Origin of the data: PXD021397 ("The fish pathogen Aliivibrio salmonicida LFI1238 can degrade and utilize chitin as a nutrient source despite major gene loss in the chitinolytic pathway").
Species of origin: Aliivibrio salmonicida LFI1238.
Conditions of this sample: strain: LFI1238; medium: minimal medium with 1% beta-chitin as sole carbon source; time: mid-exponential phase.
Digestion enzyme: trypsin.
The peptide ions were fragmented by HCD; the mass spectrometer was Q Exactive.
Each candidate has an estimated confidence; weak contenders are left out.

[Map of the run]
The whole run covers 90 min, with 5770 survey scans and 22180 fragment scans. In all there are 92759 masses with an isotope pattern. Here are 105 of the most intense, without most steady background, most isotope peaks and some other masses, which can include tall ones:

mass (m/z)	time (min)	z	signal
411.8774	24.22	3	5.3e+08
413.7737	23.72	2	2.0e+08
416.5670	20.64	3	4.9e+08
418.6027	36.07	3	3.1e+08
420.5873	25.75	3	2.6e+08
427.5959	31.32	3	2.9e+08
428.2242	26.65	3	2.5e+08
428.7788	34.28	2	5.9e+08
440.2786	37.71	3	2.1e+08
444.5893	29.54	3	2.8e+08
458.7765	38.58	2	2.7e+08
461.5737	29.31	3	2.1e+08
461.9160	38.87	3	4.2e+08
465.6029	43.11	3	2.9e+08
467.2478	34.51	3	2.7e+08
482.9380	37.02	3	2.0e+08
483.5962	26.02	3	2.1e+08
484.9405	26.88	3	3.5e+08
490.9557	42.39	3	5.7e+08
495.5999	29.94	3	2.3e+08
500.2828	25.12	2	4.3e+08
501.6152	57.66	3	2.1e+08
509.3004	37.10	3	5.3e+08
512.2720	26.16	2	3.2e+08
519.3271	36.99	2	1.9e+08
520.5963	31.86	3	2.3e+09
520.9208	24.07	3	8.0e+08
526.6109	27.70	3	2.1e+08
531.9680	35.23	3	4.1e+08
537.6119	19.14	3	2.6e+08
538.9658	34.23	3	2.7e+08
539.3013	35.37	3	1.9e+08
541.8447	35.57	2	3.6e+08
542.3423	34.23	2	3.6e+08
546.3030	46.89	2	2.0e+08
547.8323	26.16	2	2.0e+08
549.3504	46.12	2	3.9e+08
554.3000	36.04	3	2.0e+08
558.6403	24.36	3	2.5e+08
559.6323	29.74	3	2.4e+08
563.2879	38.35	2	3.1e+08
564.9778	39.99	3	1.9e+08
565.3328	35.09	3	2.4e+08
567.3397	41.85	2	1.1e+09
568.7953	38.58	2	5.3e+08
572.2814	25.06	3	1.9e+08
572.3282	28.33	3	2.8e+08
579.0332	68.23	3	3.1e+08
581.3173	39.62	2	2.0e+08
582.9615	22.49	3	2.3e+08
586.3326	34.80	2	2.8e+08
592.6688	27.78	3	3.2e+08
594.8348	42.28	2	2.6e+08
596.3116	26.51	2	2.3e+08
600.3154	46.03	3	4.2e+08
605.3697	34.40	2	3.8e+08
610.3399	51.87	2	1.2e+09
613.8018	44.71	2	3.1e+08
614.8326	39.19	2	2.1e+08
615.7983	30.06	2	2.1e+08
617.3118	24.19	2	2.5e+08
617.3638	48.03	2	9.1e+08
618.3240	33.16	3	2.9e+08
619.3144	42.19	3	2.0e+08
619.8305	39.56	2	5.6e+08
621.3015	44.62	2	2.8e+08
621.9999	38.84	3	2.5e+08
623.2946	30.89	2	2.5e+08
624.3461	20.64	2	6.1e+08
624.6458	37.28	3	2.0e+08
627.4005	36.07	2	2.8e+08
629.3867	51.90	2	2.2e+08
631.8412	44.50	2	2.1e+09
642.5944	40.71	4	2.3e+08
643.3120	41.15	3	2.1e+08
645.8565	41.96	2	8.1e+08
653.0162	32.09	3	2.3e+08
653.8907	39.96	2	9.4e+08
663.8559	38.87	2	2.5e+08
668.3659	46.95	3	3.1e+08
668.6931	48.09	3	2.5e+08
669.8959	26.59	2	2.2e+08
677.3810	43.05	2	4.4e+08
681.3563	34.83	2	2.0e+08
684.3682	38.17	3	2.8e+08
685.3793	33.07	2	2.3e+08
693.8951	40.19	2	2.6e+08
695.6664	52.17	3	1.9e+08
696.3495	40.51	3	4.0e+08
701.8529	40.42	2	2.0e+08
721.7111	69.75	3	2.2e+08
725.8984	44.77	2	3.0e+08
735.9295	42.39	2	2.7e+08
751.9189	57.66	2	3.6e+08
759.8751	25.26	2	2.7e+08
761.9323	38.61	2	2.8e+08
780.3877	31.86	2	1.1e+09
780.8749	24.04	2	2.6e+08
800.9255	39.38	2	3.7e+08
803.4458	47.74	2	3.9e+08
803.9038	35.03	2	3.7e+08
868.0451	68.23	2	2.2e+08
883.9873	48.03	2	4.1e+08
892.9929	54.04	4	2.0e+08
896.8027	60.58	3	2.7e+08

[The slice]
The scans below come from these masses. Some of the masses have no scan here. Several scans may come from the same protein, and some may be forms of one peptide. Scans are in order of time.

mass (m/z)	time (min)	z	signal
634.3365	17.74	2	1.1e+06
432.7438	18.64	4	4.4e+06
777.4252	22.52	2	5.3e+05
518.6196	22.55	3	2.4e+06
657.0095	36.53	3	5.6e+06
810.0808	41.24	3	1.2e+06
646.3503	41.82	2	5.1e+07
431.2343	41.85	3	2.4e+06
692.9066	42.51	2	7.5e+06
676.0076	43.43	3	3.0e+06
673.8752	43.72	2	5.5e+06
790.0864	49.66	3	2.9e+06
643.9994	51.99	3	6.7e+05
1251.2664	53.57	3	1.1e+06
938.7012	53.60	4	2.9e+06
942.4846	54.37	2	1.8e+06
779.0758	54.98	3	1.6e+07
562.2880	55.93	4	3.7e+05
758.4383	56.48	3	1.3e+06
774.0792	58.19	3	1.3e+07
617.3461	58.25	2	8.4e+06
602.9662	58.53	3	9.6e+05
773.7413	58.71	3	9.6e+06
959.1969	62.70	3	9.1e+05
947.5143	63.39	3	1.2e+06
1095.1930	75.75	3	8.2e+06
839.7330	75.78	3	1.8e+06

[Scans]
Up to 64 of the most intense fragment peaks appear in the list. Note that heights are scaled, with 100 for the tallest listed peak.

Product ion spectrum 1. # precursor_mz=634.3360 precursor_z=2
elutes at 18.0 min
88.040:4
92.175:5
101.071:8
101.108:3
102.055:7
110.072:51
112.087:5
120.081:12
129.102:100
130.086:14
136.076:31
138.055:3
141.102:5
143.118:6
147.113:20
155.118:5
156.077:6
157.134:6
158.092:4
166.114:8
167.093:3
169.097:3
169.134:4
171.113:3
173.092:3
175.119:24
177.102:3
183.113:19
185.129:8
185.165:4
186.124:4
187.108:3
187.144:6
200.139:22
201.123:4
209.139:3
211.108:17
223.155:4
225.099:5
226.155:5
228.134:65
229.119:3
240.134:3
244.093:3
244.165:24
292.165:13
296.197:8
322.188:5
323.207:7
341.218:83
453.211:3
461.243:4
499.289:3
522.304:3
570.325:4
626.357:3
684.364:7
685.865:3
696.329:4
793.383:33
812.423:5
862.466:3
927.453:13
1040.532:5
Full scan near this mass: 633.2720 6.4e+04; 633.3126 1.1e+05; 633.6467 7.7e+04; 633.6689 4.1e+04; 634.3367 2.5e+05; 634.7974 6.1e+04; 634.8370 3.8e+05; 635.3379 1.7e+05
Proposed sequence: LNIDQNAGTPPK (99%)
Fragment annotation:
147.113  y1
244.165  y2
499.289  y5
570.325  y6
684.364  y7
812.423  y8
1040.532  y10
228.134  b2
341.218  b3
927.453  b9
129.102  y1-H2O
130.086  y1-NH3
226.155  y2-H2O
211.108  b2-NH3
323.207  b3-H2O
200.139  a2
88.040  immonium D
101.071  immonium Q
101.108  immonium K

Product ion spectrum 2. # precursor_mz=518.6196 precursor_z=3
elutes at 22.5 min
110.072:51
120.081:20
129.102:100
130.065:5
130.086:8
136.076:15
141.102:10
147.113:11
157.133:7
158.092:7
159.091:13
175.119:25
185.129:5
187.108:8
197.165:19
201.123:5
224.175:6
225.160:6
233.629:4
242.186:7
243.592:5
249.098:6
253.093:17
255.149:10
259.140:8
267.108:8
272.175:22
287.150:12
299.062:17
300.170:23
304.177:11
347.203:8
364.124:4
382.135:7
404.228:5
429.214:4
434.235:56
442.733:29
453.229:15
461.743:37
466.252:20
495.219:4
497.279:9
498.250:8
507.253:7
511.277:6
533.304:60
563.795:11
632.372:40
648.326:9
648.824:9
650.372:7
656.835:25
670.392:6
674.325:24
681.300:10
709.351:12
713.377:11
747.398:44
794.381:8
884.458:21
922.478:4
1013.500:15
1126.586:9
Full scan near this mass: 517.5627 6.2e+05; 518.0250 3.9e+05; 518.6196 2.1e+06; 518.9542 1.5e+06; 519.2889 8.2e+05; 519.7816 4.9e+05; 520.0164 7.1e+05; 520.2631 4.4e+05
Proposed sequence: KLWLEHDVVSATR (99%)
Fragment annotation:
175.119  y1
347.203  y3
434.235  y4
533.304  y5
632.372  y6
747.398  y7
884.458  y8
442.733  y8(2+)
1013.500  y9
507.253  y9(2+)
1126.586  y10
563.795  y10(2+)
656.835  y11(2+)
713.377  y12(2+)
242.186  b2
670.392  b5
404.228  b6(2+)
922.478  b7
461.743  b7(2+)
511.277  b8(2+)
158.092  y1-NH3
259.140  y2-NH3
498.250  y9-H2O(2+)
648.326  y11-NH3(2+)
224.175  b2-H2O
225.160  b2-NH3
453.229  b7-NH3(2+)
187.108  int. VS
249.098  int. EH-H2O
253.093  int. HD
267.108  int. EH
272.175  int. LW-CO
300.170  int. LW
364.124  int. EHD-H2O
382.135  int. EHD
429.214  int. WLE
495.219  int. LEHD
110.072  immonium H
159.091  immonium W
648.824  y11-NH3(2+) M+1

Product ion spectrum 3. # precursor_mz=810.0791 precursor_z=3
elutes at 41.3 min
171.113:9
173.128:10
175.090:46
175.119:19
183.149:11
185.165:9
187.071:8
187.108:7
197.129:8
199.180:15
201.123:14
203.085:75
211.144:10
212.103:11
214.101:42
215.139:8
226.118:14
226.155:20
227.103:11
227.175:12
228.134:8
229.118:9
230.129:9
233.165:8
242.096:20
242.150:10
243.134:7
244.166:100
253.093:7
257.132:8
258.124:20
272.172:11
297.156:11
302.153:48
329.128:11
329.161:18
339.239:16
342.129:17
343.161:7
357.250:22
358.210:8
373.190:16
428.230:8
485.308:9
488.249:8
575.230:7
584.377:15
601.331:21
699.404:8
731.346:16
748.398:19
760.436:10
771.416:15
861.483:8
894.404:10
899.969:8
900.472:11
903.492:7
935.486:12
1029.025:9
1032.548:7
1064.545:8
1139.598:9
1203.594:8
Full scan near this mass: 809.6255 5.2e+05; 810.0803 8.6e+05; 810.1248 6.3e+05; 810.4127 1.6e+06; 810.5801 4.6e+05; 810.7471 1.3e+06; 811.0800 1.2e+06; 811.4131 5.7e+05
Proposed sequence: AMVAWAAGEPLKM[Oxidation]EEVDVQLPK (99%)
Fragment annotation:
244.166  y2
357.250  y3
485.308  y4
584.377  y5
699.404  y6
1203.594  y10
771.416  y13(2+)
899.969  y16(2+)
935.486  y17(2+)
203.085  b2
302.153  b3
373.190  b4
226.155  y2-H2O
339.239  y3-H2O
1139.598  y10-CH4SO
903.492  y17-CH4SO(2+)
175.090  a2
329.161  int. AWA
343.161  int. DVQ
428.230  int. VAWA
900.472  y16(2+) M+1

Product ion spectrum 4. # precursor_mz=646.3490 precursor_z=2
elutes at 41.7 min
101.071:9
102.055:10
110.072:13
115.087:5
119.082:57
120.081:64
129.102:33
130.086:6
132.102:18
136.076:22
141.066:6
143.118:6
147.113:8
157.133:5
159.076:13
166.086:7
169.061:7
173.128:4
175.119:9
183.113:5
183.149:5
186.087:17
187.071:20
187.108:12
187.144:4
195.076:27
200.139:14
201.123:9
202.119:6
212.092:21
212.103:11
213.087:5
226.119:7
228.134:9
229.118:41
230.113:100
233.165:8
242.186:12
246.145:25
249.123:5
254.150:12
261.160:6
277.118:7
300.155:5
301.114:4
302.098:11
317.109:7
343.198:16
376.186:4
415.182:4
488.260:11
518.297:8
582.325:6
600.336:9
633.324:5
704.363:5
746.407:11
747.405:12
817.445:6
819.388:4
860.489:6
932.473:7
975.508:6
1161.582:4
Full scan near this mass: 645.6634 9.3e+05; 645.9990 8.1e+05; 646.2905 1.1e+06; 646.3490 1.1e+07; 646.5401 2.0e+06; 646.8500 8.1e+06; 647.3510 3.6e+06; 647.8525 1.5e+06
Proposed sequence: TQLKEFLDANL (99%)
Fragment annotation:
132.102  y1
246.145  y2
230.113  b2
343.198  b3
600.336  b5
747.405  b6
860.489  b7
975.508  b8
488.260  b8(2+)
228.134  y2-H2O
229.118  y2-NH3
300.155  y3-NH3
415.182  y4-NH3
932.473  y8-NH3
212.103  b2-H2O
213.087  b2-NH3
582.325  b5-H2O
202.119  a2
159.076  int. DA-CO
186.087  int. AN
187.071  int. DA
233.165  int. FL-CO
242.186  int. LK
249.123  int. EF-CO
261.160  int. FL
277.118  int. EF
301.114  int. DAN
376.186  int. FLD
518.297  int. LKEF
101.071  immonium Q
102.055  immonium E
120.081  immonium F

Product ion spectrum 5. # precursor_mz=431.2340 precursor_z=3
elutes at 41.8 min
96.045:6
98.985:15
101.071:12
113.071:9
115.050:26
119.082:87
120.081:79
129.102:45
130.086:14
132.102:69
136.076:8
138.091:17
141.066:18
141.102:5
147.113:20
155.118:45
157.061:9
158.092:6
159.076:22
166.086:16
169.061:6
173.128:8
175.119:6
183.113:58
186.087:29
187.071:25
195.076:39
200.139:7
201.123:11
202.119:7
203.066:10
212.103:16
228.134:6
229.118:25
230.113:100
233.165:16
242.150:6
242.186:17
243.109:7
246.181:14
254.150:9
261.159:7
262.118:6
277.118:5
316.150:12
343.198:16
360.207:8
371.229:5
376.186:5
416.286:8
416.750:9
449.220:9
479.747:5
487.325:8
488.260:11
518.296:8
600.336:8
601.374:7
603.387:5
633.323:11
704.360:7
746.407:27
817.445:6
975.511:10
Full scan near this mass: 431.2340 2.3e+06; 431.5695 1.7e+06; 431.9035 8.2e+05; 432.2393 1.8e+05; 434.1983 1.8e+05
The same neutral mass as scan 4, at another charge and at about the same time. Recurring here: scan 4's b2, b3, b5, b8, b8(2+) and y1.
Proposed sequence: TQLKEFLDANL (99%)
Fragment annotation:
132.102  y1
230.113  b2
343.198  b3
600.336  b5
975.511  b8
488.260  b8(2+)
228.134  y2-H2O
229.118  y2-NH3
212.103  b2-H2O
479.747  b8-NH3(2+)
202.119  a2
371.229  int. LKE
376.186  int. FLD
518.296  int. LKEF
101.071  immonium Q
120.081  immonium F

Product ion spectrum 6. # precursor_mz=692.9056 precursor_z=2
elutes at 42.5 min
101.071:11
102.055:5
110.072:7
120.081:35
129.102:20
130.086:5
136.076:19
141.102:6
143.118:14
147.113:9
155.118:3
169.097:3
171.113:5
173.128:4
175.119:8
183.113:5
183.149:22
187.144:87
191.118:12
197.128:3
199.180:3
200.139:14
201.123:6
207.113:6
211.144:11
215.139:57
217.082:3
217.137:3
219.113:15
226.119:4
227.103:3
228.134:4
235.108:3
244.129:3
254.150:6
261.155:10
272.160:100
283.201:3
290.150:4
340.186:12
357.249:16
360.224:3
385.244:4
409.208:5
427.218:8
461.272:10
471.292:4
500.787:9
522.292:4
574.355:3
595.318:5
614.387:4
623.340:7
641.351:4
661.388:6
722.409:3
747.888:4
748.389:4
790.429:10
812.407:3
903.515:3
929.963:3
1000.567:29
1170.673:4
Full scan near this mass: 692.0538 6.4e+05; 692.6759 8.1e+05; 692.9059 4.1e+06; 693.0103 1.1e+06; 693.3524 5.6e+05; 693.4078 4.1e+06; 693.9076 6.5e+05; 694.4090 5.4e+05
Proposed sequence: TLGLPIESITVNK (99%)
Fragment annotation:
147.113  y1
261.155  y2
360.224  y3
461.272  y4
574.355  y5
661.388  y6
790.429  y7
903.515  y8
1000.567  y9
500.787  y9(2+)
1170.673  y11
215.139  b2
272.160  b3
385.244  b4
129.102  y1-H2O
130.086  y1-NH3
244.129  y2-NH3
197.128  b2-H2O
254.150  b3-H2O
187.144  a2
357.249  a4
143.118  int. LG-CO
171.113  int. LG
173.128  int. SI-CO
183.113  int. SI-H2O
183.149  int. LP-CO
201.123  int. SI
211.144  int. LP
217.082  int. ES
340.186  int. PIE
427.218  int. PIES
641.351  int. PIESIT
102.055  immonium E

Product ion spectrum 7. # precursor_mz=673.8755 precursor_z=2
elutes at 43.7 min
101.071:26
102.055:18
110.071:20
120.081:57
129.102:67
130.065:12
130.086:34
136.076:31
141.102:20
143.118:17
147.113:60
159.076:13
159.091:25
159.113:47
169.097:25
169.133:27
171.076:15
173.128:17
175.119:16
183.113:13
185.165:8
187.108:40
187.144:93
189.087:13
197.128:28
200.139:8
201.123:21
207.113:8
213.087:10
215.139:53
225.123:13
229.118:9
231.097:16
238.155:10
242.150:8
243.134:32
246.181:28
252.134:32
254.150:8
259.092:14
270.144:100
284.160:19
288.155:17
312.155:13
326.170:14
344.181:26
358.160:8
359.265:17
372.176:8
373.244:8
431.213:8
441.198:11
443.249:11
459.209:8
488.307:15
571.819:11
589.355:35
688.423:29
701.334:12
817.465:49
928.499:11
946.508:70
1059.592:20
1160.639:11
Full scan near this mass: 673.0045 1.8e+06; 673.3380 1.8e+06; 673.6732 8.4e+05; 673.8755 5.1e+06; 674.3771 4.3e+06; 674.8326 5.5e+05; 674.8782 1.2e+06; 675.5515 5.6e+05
Proposed sequence: VSTLEEVTELVK (99%)
Fragment annotation:
147.113  y1
246.181  y2
359.265  y3
488.307  y4
589.355  y5
688.423  y6
817.465  y7
946.508  y8
1059.592  y9
1160.639  y10
187.108  b2
288.155  b3
129.102  y1-H2O
130.086  y1-NH3
928.499  y8-H2O
571.819  y10-H2O(2+)
169.097  b2-H2O
270.144  b3-H2O
159.113  a2
171.076  int. ST-H2O
173.128  int. VT-CO
183.113  int. VT-H2O
187.144  int. TL-CO
189.087  int. ST
197.128  int. TL-H2O
201.123  int. VT
213.087  int. TE-H2O
215.139  int. TL
225.123  int. LE-H2O
229.118  int. EV
231.097  int. TE
243.134  int. LE
259.092  int. EE
326.170  int. TLE-H2O
344.181  int. TLE
358.160  int. EEV
372.176  int. LEE
431.213  int. STLE
443.249  int. VTEL
459.209  int. EEVT
102.055  immonium E

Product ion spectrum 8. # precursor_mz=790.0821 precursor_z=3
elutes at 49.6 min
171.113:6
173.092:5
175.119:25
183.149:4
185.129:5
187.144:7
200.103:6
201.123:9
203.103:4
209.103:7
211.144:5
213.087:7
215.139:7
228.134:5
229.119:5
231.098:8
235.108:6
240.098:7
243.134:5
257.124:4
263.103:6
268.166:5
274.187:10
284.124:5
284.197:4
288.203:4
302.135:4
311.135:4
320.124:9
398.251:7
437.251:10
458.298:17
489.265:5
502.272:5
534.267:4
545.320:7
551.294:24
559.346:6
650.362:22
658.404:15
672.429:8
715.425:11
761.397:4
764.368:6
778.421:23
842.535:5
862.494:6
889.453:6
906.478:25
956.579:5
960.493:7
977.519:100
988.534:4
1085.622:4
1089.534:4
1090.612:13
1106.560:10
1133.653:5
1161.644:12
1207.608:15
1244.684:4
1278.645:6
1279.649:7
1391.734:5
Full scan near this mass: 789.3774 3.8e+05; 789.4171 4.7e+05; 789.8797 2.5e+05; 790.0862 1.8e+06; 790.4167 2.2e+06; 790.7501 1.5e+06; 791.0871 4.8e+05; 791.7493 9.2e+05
Proposed sequence: RLQFLGFDIATEAQQVNYVR (99%)
Fragment annotation:
175.119  y1
274.187  y2
437.251  y3
551.294  y4
650.362  y5
778.421  y6
906.478  y7
1106.560  y9
1207.608  y10
1278.645  y11
398.251  b3
545.320  b4
658.404  b5
715.425  b6
862.494  b7
977.519  b8
489.265  b8(2+)
1090.612  b9
1161.644  b10
1391.734  b12
534.267  y4-NH3
761.397  y6-NH3
889.453  y7-NH3
1089.534  y9-NH3
960.493  b8-NH3
1244.684  b11-H2O
1133.653  a10
171.113  int. LG
173.092  int. AT
185.129  int. IA
200.103  int. AQ
201.123  int. DI-CO
203.103  int. TE-CO
213.087  int. TE-H2O
228.134  int. QV
229.119  int. DI
231.098  int. TE
235.108  int. FD-CO
257.124  int. QQ
263.103  int. FD
284.124  int. ATE-H2O
302.135  int. ATE
320.124  int. GFD
1279.649  y11 M+1

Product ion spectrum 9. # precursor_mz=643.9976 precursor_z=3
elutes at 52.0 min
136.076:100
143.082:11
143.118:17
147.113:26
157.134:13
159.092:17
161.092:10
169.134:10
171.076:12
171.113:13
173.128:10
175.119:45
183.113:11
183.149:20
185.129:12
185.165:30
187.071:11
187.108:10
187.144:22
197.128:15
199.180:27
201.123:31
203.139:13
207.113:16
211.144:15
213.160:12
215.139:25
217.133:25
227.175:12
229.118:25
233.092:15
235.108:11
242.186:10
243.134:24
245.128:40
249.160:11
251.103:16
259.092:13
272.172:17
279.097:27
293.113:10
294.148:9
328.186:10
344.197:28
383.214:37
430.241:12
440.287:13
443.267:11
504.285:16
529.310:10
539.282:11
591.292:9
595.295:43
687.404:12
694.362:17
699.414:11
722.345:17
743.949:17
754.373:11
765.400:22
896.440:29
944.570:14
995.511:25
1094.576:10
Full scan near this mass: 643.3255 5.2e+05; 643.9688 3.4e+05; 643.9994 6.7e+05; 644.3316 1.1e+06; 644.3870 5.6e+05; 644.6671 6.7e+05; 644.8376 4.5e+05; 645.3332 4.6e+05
Proposed sequence: YDVTLPFVVMAVPDHAR (90%)
Fragment annotation:
175.119  y1
383.214  y3
595.295  y5
694.362  y6
765.400  y7
896.440  y8
995.511  y9
1094.576  y10
279.097  b2
539.282  y10-NH3(2+)
251.103  a2
344.197  int. PFV
443.267  int. PFVV
136.076  immonium Y

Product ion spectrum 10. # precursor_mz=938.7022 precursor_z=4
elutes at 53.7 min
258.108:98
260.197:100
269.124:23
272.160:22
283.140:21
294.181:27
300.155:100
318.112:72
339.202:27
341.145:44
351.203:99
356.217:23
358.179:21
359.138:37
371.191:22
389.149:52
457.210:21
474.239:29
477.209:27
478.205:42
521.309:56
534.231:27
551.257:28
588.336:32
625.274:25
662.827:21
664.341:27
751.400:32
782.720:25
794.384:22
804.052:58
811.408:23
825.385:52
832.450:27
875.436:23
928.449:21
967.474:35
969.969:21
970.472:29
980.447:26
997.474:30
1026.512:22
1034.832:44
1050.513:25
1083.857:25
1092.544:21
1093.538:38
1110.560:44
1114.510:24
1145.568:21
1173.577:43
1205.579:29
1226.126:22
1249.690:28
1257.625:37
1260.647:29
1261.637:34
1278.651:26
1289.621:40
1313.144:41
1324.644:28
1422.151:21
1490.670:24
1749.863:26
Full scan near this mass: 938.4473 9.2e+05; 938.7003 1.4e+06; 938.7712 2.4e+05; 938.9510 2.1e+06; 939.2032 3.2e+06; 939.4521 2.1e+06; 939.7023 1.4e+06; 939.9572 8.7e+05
Proposed sequence: MGEALFPQDHPYSWQTIGYVEDLDRVDVNDLK isolated at M+1 (90%)
Fragment annotation:
260.197  y2
588.336  y5
1749.863  y15
875.436  y15(2+)
1313.144  y22(2+)
1034.832  y26(3+)
1083.857  y27(3+)
318.112  b3
389.149  b4

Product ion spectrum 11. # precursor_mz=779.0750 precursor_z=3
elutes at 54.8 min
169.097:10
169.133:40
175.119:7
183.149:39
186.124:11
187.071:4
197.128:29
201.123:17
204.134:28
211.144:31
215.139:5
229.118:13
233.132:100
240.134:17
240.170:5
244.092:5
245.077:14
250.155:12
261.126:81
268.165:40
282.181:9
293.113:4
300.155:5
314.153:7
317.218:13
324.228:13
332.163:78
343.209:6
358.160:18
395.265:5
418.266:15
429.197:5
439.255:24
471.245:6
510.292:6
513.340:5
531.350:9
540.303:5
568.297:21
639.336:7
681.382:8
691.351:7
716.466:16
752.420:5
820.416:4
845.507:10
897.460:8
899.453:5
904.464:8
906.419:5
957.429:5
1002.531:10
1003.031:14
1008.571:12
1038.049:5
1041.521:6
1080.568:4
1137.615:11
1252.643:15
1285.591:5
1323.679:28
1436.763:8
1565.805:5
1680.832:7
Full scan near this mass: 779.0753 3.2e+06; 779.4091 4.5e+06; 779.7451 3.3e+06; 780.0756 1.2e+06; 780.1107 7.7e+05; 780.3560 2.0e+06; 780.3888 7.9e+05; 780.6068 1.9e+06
Proposed sequence: M[Oxidation]IAPILDEIADEYEGKLTIGK (99%)
Fragment annotation:
204.134  y2
317.218  y3
418.266  y4
531.350  y5
716.466  y7
845.507  y8
1008.571  y9
1137.615  y10
1252.643  y11
1323.679  y12
1436.763  y13
1565.805  y14
1680.832  y15
897.460  y16(2+)
1002.531  y18(2+)
1038.049  y19(2+)
261.126  b2
332.163  b3
899.453  b8
186.124  y2-H2O
201.123  y4-NH3(2+)
513.340  y5-H2O
197.128  b2-CH4SO
268.165  b3-CH4SO
314.153  b3-H2O
233.132  a2
169.097  int. AP
183.149  int. PI-CO
187.071  int. AD
211.144  int. PI
215.139  int. LT
229.118  int. LD
245.077  int. DE
282.181  int. IAP
293.113  int. EY
300.155  int. IAD
324.228  int. PIL
358.160  int. LDE
395.265  int. IAPI
429.197  int. DEIA
439.255  int. PILD
471.245  int. ILDE
568.297  int. PILDE
681.382  int. PILDEI
1003.031  y18(2+) M+1

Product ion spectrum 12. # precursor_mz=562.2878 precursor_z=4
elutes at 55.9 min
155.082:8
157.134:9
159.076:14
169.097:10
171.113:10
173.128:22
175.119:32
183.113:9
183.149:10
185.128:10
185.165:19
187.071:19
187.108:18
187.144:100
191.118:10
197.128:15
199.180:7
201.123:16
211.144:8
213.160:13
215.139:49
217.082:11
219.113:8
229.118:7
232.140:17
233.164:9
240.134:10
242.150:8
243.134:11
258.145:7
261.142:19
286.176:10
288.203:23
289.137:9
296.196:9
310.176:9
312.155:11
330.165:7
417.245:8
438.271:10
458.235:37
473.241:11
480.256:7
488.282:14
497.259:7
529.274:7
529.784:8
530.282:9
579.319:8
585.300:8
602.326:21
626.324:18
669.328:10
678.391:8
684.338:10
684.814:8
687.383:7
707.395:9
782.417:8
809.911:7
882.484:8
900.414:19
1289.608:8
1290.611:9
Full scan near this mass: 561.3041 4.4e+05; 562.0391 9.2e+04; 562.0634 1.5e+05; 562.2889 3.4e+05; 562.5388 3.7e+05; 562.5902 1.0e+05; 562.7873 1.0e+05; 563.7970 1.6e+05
Proposed sequence: ADVTLESIKEFISEMDKYK (90%)
Fragment annotation:
310.176  y2
438.271  y3
684.338  y5
900.414  y7
1289.608  y10
473.241  y11(3+)
187.071  b2
159.076  a2
258.145  a3
1290.611  y10 M+1

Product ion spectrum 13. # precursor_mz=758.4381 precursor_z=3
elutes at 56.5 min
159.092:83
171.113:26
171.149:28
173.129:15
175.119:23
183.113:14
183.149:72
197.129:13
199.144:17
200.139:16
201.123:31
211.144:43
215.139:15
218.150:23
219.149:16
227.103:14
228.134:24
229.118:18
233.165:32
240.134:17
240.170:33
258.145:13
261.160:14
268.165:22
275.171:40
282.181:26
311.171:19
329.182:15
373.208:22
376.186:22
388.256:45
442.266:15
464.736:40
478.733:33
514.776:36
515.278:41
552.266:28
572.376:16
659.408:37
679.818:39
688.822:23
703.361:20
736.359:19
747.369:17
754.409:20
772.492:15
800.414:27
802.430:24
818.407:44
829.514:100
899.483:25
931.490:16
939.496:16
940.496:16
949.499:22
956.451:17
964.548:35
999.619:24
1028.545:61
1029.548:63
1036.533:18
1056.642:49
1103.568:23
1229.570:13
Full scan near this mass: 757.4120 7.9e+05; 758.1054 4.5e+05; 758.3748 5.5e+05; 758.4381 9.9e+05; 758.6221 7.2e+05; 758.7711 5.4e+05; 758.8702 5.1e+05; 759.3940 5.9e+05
Proposed sequence: VEKGDTVAVFGLGGIGLSAIIGAK isolated at M+1 (99%)
Fragment annotation:
218.150  y2
275.171  y3
388.256  y4
572.376  y6
659.408  y7
772.492  y8
829.514  y9
999.619  y11
1056.642  y12
229.118  b2
800.414  b8
899.483  b9
1103.568  b11
200.139  y2-H2O
258.145  y3-NH3
1028.545  b10-H2O
514.776  b10-H2O(2+)
201.123  a2
228.134  int. GLG
329.182  int. GLSA
515.278  b10-H2O(2+) M+1
1029.548  b10-H2O M+1

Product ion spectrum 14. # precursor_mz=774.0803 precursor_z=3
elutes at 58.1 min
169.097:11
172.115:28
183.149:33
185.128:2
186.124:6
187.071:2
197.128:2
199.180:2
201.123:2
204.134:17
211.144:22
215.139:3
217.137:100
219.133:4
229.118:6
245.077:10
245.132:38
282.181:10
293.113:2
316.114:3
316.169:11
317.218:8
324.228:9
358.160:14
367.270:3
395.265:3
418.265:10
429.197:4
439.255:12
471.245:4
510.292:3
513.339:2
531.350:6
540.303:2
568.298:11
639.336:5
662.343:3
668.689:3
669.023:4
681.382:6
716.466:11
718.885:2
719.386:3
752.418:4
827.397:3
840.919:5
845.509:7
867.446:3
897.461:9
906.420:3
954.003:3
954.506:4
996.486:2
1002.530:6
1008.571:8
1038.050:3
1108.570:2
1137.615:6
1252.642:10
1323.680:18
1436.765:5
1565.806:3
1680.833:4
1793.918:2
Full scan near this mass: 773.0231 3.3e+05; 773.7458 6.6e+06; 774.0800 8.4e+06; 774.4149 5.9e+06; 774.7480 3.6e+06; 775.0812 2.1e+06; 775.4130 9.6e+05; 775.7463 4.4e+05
Proposed sequence: MIAPILDEIADEYEGKLTIGK isolated at M+1 (99%)
Fragment annotation:
204.134  y2
317.218  y3
418.265  y4
531.350  y5
716.466  y7
845.509  y8
1008.571  y9
1137.615  y10
1252.642  y11
1323.680  y12
662.343  y12(2+)
1436.765  y13
718.885  y13(2+)
1565.806  y14
1680.833  y15
840.919  y15(2+)
1793.918  y16
897.461  y16(2+)
954.003  y17(2+)
1002.530  y18(2+)
668.689  y18(3+)
1038.050  y19(2+)
245.132  b2
316.169  b3
186.124  y2-H2O
201.123  y4-NH3(2+)
513.339  y5-H2O
217.137  a2
169.097  int. AP
183.149  int. PI-CO
185.128  int. IA
187.071  int. AD
197.128  int. LT-H2O
211.144  int. PI
215.139  int. LT
229.118  int. LD
245.077  int. DE
282.181  int. IAP
293.113  int. EY
316.114  int. ADE
324.228  int. PIL
358.160  int. LDE
395.265  int. IAPI
429.197  int. DEIA
439.255  int. PILD
471.245  int. ILDE
568.298  int. PILDE
681.382  int. PILDEI
669.023  y18(3+) M+1
719.386  y13(2+) M+1
954.506  y17(2+) M+1

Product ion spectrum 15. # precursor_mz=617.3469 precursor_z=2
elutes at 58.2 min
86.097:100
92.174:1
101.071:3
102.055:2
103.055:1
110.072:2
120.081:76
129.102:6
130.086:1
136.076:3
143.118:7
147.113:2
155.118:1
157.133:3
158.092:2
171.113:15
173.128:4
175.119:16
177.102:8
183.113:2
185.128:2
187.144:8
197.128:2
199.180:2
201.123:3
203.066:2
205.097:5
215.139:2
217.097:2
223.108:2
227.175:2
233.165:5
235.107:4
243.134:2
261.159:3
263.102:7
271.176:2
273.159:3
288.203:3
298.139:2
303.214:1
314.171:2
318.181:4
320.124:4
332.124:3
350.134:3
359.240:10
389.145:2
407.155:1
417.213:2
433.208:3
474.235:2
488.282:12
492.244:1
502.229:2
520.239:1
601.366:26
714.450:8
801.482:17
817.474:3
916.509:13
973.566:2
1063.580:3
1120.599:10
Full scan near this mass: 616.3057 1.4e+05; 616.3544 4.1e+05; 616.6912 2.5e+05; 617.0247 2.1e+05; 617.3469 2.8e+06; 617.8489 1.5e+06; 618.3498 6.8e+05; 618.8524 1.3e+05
Proposed sequence: IGFDSILEAIR (99%)
Fragment annotation:
175.119  y1
288.203  y2
359.240  y3
488.282  y4
601.366  y5
714.450  y6
801.482  y7
916.509  y8
1063.580  y9
1120.599  y10
171.113  b2
318.181  b3
433.208  b4
520.239  b5
158.092  y1-NH3
271.176  y2-NH3
502.229  b5-H2O
143.118  a2
492.244  a5
157.133  int. AI-CO
173.128  int. SI-CO
177.102  int. GF-CO
183.113  int. SI-H2O
185.128  int. AI
199.180  int. IL-CO
201.123  int. SI
203.066  int. DS
205.097  int. GF
215.139  int. LE-CO
227.175  int. IL
235.107  int. FD-CO
243.134  int. LE
263.102  int. FD
314.171  int. LEA
320.124  int. GFD
332.124  int. FDS-H2O
350.134  int. FDS
407.155  int. GFDS
86.097  immonium L/I
102.055  immonium E
120.081  immonium F

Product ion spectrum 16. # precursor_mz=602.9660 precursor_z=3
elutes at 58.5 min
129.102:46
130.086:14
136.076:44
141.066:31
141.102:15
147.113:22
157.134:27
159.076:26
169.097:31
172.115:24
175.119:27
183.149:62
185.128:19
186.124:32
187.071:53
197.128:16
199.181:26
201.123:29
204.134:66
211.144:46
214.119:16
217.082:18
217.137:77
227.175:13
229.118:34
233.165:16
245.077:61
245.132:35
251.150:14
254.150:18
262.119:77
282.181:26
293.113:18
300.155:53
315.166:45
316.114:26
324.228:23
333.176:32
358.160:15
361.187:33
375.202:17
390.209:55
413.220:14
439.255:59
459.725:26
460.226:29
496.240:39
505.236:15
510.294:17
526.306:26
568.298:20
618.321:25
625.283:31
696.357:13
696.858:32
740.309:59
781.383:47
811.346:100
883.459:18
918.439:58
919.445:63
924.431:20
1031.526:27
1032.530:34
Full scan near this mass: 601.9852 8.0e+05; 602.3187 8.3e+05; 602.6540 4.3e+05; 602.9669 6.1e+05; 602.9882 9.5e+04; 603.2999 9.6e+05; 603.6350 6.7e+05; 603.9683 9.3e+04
Proposed sequence: MIAPILDEIADEYEGK (99%)
Fragment annotation:
147.113  y1
204.134  y2
333.176  y3
496.240  y4
625.283  y5
740.309  y6
811.346  y7
924.431  y8
245.132  b2
413.220  b4
526.306  b5
883.459  b8
129.102  y1-H2O
130.086  y1-NH3
186.124  y2-H2O
315.166  y3-H2O
217.137  a2
282.181  int. IAP
316.114  int. ADE
324.228  int. PIL
358.160  int. LDE
439.255  int. PILD
568.298  int. PILDE
136.076  immonium Y
Probably co-isolated: ADLLFNVIHYLDSQR (3+, m/z 601.99): y1 175.119, b2 187.071, b3 300.155, y3 390.209, y4 505.236, y5 618.321, y6 781.383, y7 918.439, y8 1031.526

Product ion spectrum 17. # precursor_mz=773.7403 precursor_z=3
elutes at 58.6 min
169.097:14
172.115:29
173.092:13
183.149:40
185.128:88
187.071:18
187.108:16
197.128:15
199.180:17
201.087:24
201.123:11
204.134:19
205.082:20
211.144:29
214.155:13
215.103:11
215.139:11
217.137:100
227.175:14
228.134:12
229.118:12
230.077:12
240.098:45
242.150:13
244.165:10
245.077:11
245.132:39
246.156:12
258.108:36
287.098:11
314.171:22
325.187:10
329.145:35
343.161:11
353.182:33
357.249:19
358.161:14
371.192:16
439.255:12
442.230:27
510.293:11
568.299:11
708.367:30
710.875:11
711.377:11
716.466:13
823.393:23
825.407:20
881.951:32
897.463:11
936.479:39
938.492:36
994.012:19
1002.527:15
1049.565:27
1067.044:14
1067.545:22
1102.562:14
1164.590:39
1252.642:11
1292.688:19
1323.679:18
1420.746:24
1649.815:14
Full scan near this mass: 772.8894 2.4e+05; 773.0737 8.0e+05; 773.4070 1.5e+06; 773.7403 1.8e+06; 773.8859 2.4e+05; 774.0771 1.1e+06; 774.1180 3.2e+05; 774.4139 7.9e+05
Compared with scan 11, this peptide measures about 16.00 Da lighter. Shared peaks include that scan's y2, y7, y11, y12, y16(2+) and y18(2+).
Proposed sequence: MIAPILDEIADEYEGKLTIGK (90%)
Fragment annotation:
204.134  y2
716.466  y7
1252.642  y11
1323.679  y12
897.463  y16(2+)
1002.527  y18(2+)
245.132  b2
187.108  y2-NH3
201.123  y4-NH3(2+)
994.012  y18-NH3(2+)
1049.565  b10-H2O
1164.590  b11-H2O
217.137  a2
358.161  int. LDE
439.255  int. PILD
568.299  int. PILDE
Probably co-isolated: LAEQLLNDGAKDILDRLYADA (3+, m/z 773.07): b2 185.128, y2 205.082, b3 314.171, b4 442.230, y6 708.367, y7 823.393, y8 936.479, y11 1292.688, y13 1420.746, y15 1649.815

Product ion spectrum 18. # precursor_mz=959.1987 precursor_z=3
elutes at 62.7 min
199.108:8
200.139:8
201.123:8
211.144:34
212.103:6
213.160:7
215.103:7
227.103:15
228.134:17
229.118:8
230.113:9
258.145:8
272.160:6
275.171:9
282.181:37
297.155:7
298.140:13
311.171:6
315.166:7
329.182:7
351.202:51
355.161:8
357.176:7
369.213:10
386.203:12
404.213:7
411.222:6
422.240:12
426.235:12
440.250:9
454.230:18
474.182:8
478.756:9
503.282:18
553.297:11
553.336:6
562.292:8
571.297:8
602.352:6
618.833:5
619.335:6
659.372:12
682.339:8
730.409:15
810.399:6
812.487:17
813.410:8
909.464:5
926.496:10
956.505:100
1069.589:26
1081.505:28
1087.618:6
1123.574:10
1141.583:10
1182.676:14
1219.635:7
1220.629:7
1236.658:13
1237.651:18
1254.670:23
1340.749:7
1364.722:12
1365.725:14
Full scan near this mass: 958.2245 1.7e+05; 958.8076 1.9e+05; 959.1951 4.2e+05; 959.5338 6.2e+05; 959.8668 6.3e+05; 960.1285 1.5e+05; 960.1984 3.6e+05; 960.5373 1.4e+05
Proposed sequence: LNSLEQQINTLPLASAILPEAGVVEQK (99%)
Fragment annotation:
275.171  y2
404.213  y3
503.282  y4
602.352  y5
659.372  y6
730.409  y7
956.505  y9
478.756  y9(2+)
1069.589  y10
1182.676  y11
1340.749  y13
228.134  b2
315.166  b3
813.410  b7
926.496  b8
1141.583  b10
1254.670  b11
258.145  y2-NH3
386.203  y3-H2O
297.155  b3-H2O
298.140  b3-NH3
411.222  b4-NH3
909.464  b8-NH3
1123.574  b10-H2O
1236.658  b11-H2O
1237.651  b11-NH3
200.139  a2
199.108  int. PE-CO
201.123  int. SL
211.144  int. LP
212.103  int. ASA-H2O
227.103  int. PE
229.118  int. VE
230.113  int. ASA
272.160  int. LAS
282.181  int. PLA
311.171  int. INT-H2O
329.182  int. INT
355.161  int. PEAG
357.176  int. VEQ
369.213  int. PLAS
426.235  int. NTLP
440.250  int. PLASA
454.230  int. PEAGV
553.297  int. PEAGVV
553.336  int. PLASAI

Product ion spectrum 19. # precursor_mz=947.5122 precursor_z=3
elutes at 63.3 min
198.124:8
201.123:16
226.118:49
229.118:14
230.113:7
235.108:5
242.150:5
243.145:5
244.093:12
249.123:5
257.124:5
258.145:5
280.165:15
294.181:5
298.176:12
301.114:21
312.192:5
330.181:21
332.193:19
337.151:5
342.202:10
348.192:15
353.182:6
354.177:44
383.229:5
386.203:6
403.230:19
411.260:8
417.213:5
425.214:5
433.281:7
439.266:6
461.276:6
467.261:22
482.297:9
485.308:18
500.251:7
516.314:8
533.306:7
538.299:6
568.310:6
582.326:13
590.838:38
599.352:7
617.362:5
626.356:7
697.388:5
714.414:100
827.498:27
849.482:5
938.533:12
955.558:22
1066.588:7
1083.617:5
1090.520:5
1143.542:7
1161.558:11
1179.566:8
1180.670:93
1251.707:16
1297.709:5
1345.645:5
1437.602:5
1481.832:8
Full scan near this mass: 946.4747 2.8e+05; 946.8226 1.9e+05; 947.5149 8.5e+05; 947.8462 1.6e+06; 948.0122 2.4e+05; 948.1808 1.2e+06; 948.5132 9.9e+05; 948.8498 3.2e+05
Proposed sequence: LSFLSTWEGSAPSLLAPQQLPTLAGQK (99%)
Fragment annotation:
332.193  y3
403.230  y4
516.314  y5
617.362  y6
714.414  y7
827.498  y8
955.558  y9
1083.617  y10
1180.670  y11
590.838  y11(2+)
1251.707  y12
626.356  y12(2+)
201.123  b2
348.192  b3
461.276  b4
1179.566  b11
258.145  y2-NH3
386.203  y4-NH3
599.352  y6-H2O
697.388  y7-NH3
938.533  y9-NH3
1066.588  y10-NH3
533.306  y10-H2O(2+)
582.326  y11-NH3(2+)
330.181  b3-H2O
1090.520  b10-H2O
1161.558  b11-H2O
1345.645  b13-H2O
433.281  a4
198.124  int. PQ-CO
226.118  int. PQ
235.108  int. SF
242.150  int. QL
257.124  int. QQ
280.165  int. PSL-H2O
294.181  int. LPT-H2O
298.176  int. PSL
312.192  int. LPT
354.177  int. PQQ
383.229  int. PTLA
411.260  int. PSLL
425.214  int. APQQ
467.261  int. PQQL
482.297  int. PSLLA
568.310  int. PTLAGQ

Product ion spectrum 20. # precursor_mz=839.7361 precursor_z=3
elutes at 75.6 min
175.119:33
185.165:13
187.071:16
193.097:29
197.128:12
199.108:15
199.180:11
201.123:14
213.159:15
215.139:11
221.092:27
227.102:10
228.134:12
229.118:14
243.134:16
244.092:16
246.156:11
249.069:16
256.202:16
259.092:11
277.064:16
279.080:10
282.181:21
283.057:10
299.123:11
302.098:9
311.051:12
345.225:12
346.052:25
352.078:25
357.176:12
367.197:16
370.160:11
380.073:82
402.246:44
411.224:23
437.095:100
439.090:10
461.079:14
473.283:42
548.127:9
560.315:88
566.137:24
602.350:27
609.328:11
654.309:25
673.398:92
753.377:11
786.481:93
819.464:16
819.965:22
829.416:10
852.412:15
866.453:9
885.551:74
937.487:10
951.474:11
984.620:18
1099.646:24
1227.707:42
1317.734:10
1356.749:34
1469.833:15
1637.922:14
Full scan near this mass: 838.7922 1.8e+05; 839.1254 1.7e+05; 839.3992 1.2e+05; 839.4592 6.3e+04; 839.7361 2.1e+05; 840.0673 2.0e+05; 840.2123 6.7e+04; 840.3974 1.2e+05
Proposed sequence: not identified

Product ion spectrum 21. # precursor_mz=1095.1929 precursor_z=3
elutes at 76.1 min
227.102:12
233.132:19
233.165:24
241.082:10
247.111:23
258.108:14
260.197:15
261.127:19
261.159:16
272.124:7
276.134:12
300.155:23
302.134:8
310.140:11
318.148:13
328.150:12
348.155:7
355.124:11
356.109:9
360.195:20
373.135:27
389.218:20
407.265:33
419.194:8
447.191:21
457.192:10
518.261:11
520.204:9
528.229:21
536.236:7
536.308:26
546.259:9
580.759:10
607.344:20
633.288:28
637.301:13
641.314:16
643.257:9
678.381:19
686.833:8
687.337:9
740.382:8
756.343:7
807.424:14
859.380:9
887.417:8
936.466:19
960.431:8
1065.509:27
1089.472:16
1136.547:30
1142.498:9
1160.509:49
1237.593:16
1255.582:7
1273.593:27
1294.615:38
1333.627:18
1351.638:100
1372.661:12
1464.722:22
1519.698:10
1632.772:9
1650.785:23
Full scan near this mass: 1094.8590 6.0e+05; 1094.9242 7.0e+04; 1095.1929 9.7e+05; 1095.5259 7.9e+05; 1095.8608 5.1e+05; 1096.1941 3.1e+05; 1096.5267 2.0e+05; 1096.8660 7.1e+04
Proposed sequence: unassigned
A peptide near this m/z would explain some peaks: LFQEDPETEAIVM[Oxidation]IGEIGGTAEEEAAEFIK (3+, m/z 1094.86): y2 260.197, b2 261.159, b3 389.218, y3 407.265, b4 518.261, y4 536.308, y5 607.344, b5 633.288, y6 678.381, y7 807.424, b7 859.380, y8 936.466, b8 960.431, y9 1065.509, b9 1089.472, y10 1136.547, b10 1160.509, y11 1237.593, b11 1273.593, y12 1294.615, y13 1351.638, b12 1372.661, y14 1464.722, b13 1519.698, y16 1650.785

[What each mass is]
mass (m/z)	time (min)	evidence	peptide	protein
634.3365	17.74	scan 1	LNIDQNAGTPPK	trxA
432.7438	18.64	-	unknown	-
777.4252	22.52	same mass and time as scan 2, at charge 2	KLWLEHDVVSATR	hemX
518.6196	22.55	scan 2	KLWLEHDVVSATR	hemX
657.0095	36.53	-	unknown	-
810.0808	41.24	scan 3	AMVAWAAGEPLKM[Oxidation]EEVDVQLPK	adhC
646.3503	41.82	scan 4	TQLKEFLDANL	trxA
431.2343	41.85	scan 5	TQLKEFLDANL	trxA
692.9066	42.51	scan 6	TLGLPIESITVNK	Exported pepdidase, putative zinc protease (B6EGB2)
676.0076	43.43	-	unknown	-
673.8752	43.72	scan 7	VSTLEEVTELVK	Uncharacterized protein (B6ELW0)
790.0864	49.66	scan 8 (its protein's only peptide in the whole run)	RLQFLGFDIATEAQQVNYVR	VSAL_I2183 (rests on one peptide)
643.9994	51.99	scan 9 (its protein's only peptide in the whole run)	YDVTLPFVVMAVPDHAR	LamB/YcsF family protein (B6EKU8) (rests on one peptide)
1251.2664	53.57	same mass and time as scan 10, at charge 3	MGEALFPQDHPYSWQTIGYVEDLDRVDVNDLK isolated at M+1	Exported pepdidase, putative zinc protease (B6EGB2)
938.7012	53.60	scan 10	MGEALFPQDHPYSWQTIGYVEDLDRVDVNDLK isolated at M+1	Exported pepdidase, putative zinc protease (B6EGB2)
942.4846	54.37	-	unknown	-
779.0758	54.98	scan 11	M[Oxidation]IAPILDEIADEYEGKLTIGK	trxA
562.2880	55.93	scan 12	ADVTLESIKEFISEMDKYK	Exported pepdidase, putative zinc protease (B6EGB2)
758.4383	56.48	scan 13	VEKGDTVAVFGLGGIGLSAIIGAK isolated at M+1	adhC
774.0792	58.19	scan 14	MIAPILDEIADEYEGKLTIGK isolated at M+1	trxA
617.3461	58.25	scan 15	IGFDSILEAIR	Uncharacterized protein (B6ELW0)
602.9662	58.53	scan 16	MIAPILDEIADEYEGK	trxA
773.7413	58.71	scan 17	MIAPILDEIADEYEGKLTIGK	trxA
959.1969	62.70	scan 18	LNSLEQQINTLPLASAILPEAGVVEQK	hemX
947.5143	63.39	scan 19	LSFLSTWEGSAPSLLAPQQLPTLAGQK	Exported pepdidase, putative zinc protease (B6EGB2)
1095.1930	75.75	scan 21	unknown	-
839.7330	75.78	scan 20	unknown	-

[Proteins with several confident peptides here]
- Scans 1, 4, 5, 11, 14, 16 and 17: 4 peptides of Thioredoxin (trxA, B6EPA5). These scans cover residues 38-70 and 98-108 of its 108 residues.
- Scans 2 and 18: 2 peptides of Uroporphyrin-III C-methyltransferase HemX (hemX, B6EPJ9). These scans cover residues 168-180 and 226-252 of its 404 residues.
- Scans 3 and 13: 2 peptides of S-(hydroxymethyl)glutathione dehydrogenase (adhC, B6EH04). These scans cover residues 16-37 and 195-218 of its 382 residues.
- Scans 6, 10, 12 and 19: 4 peptides of Exported pepdidase, putative zinc protease (VSAL_I0642, B6EGB2). These scans cover residues 193-224, 720-746, 828-846 and 938-950 of its 950 residues.
- Scans 7 and 15: 2 peptides of Uncharacterized protein (VSAL_I1593, B6ELW0). These scans cover residues 68-79 and 93-103 of its 109 residues.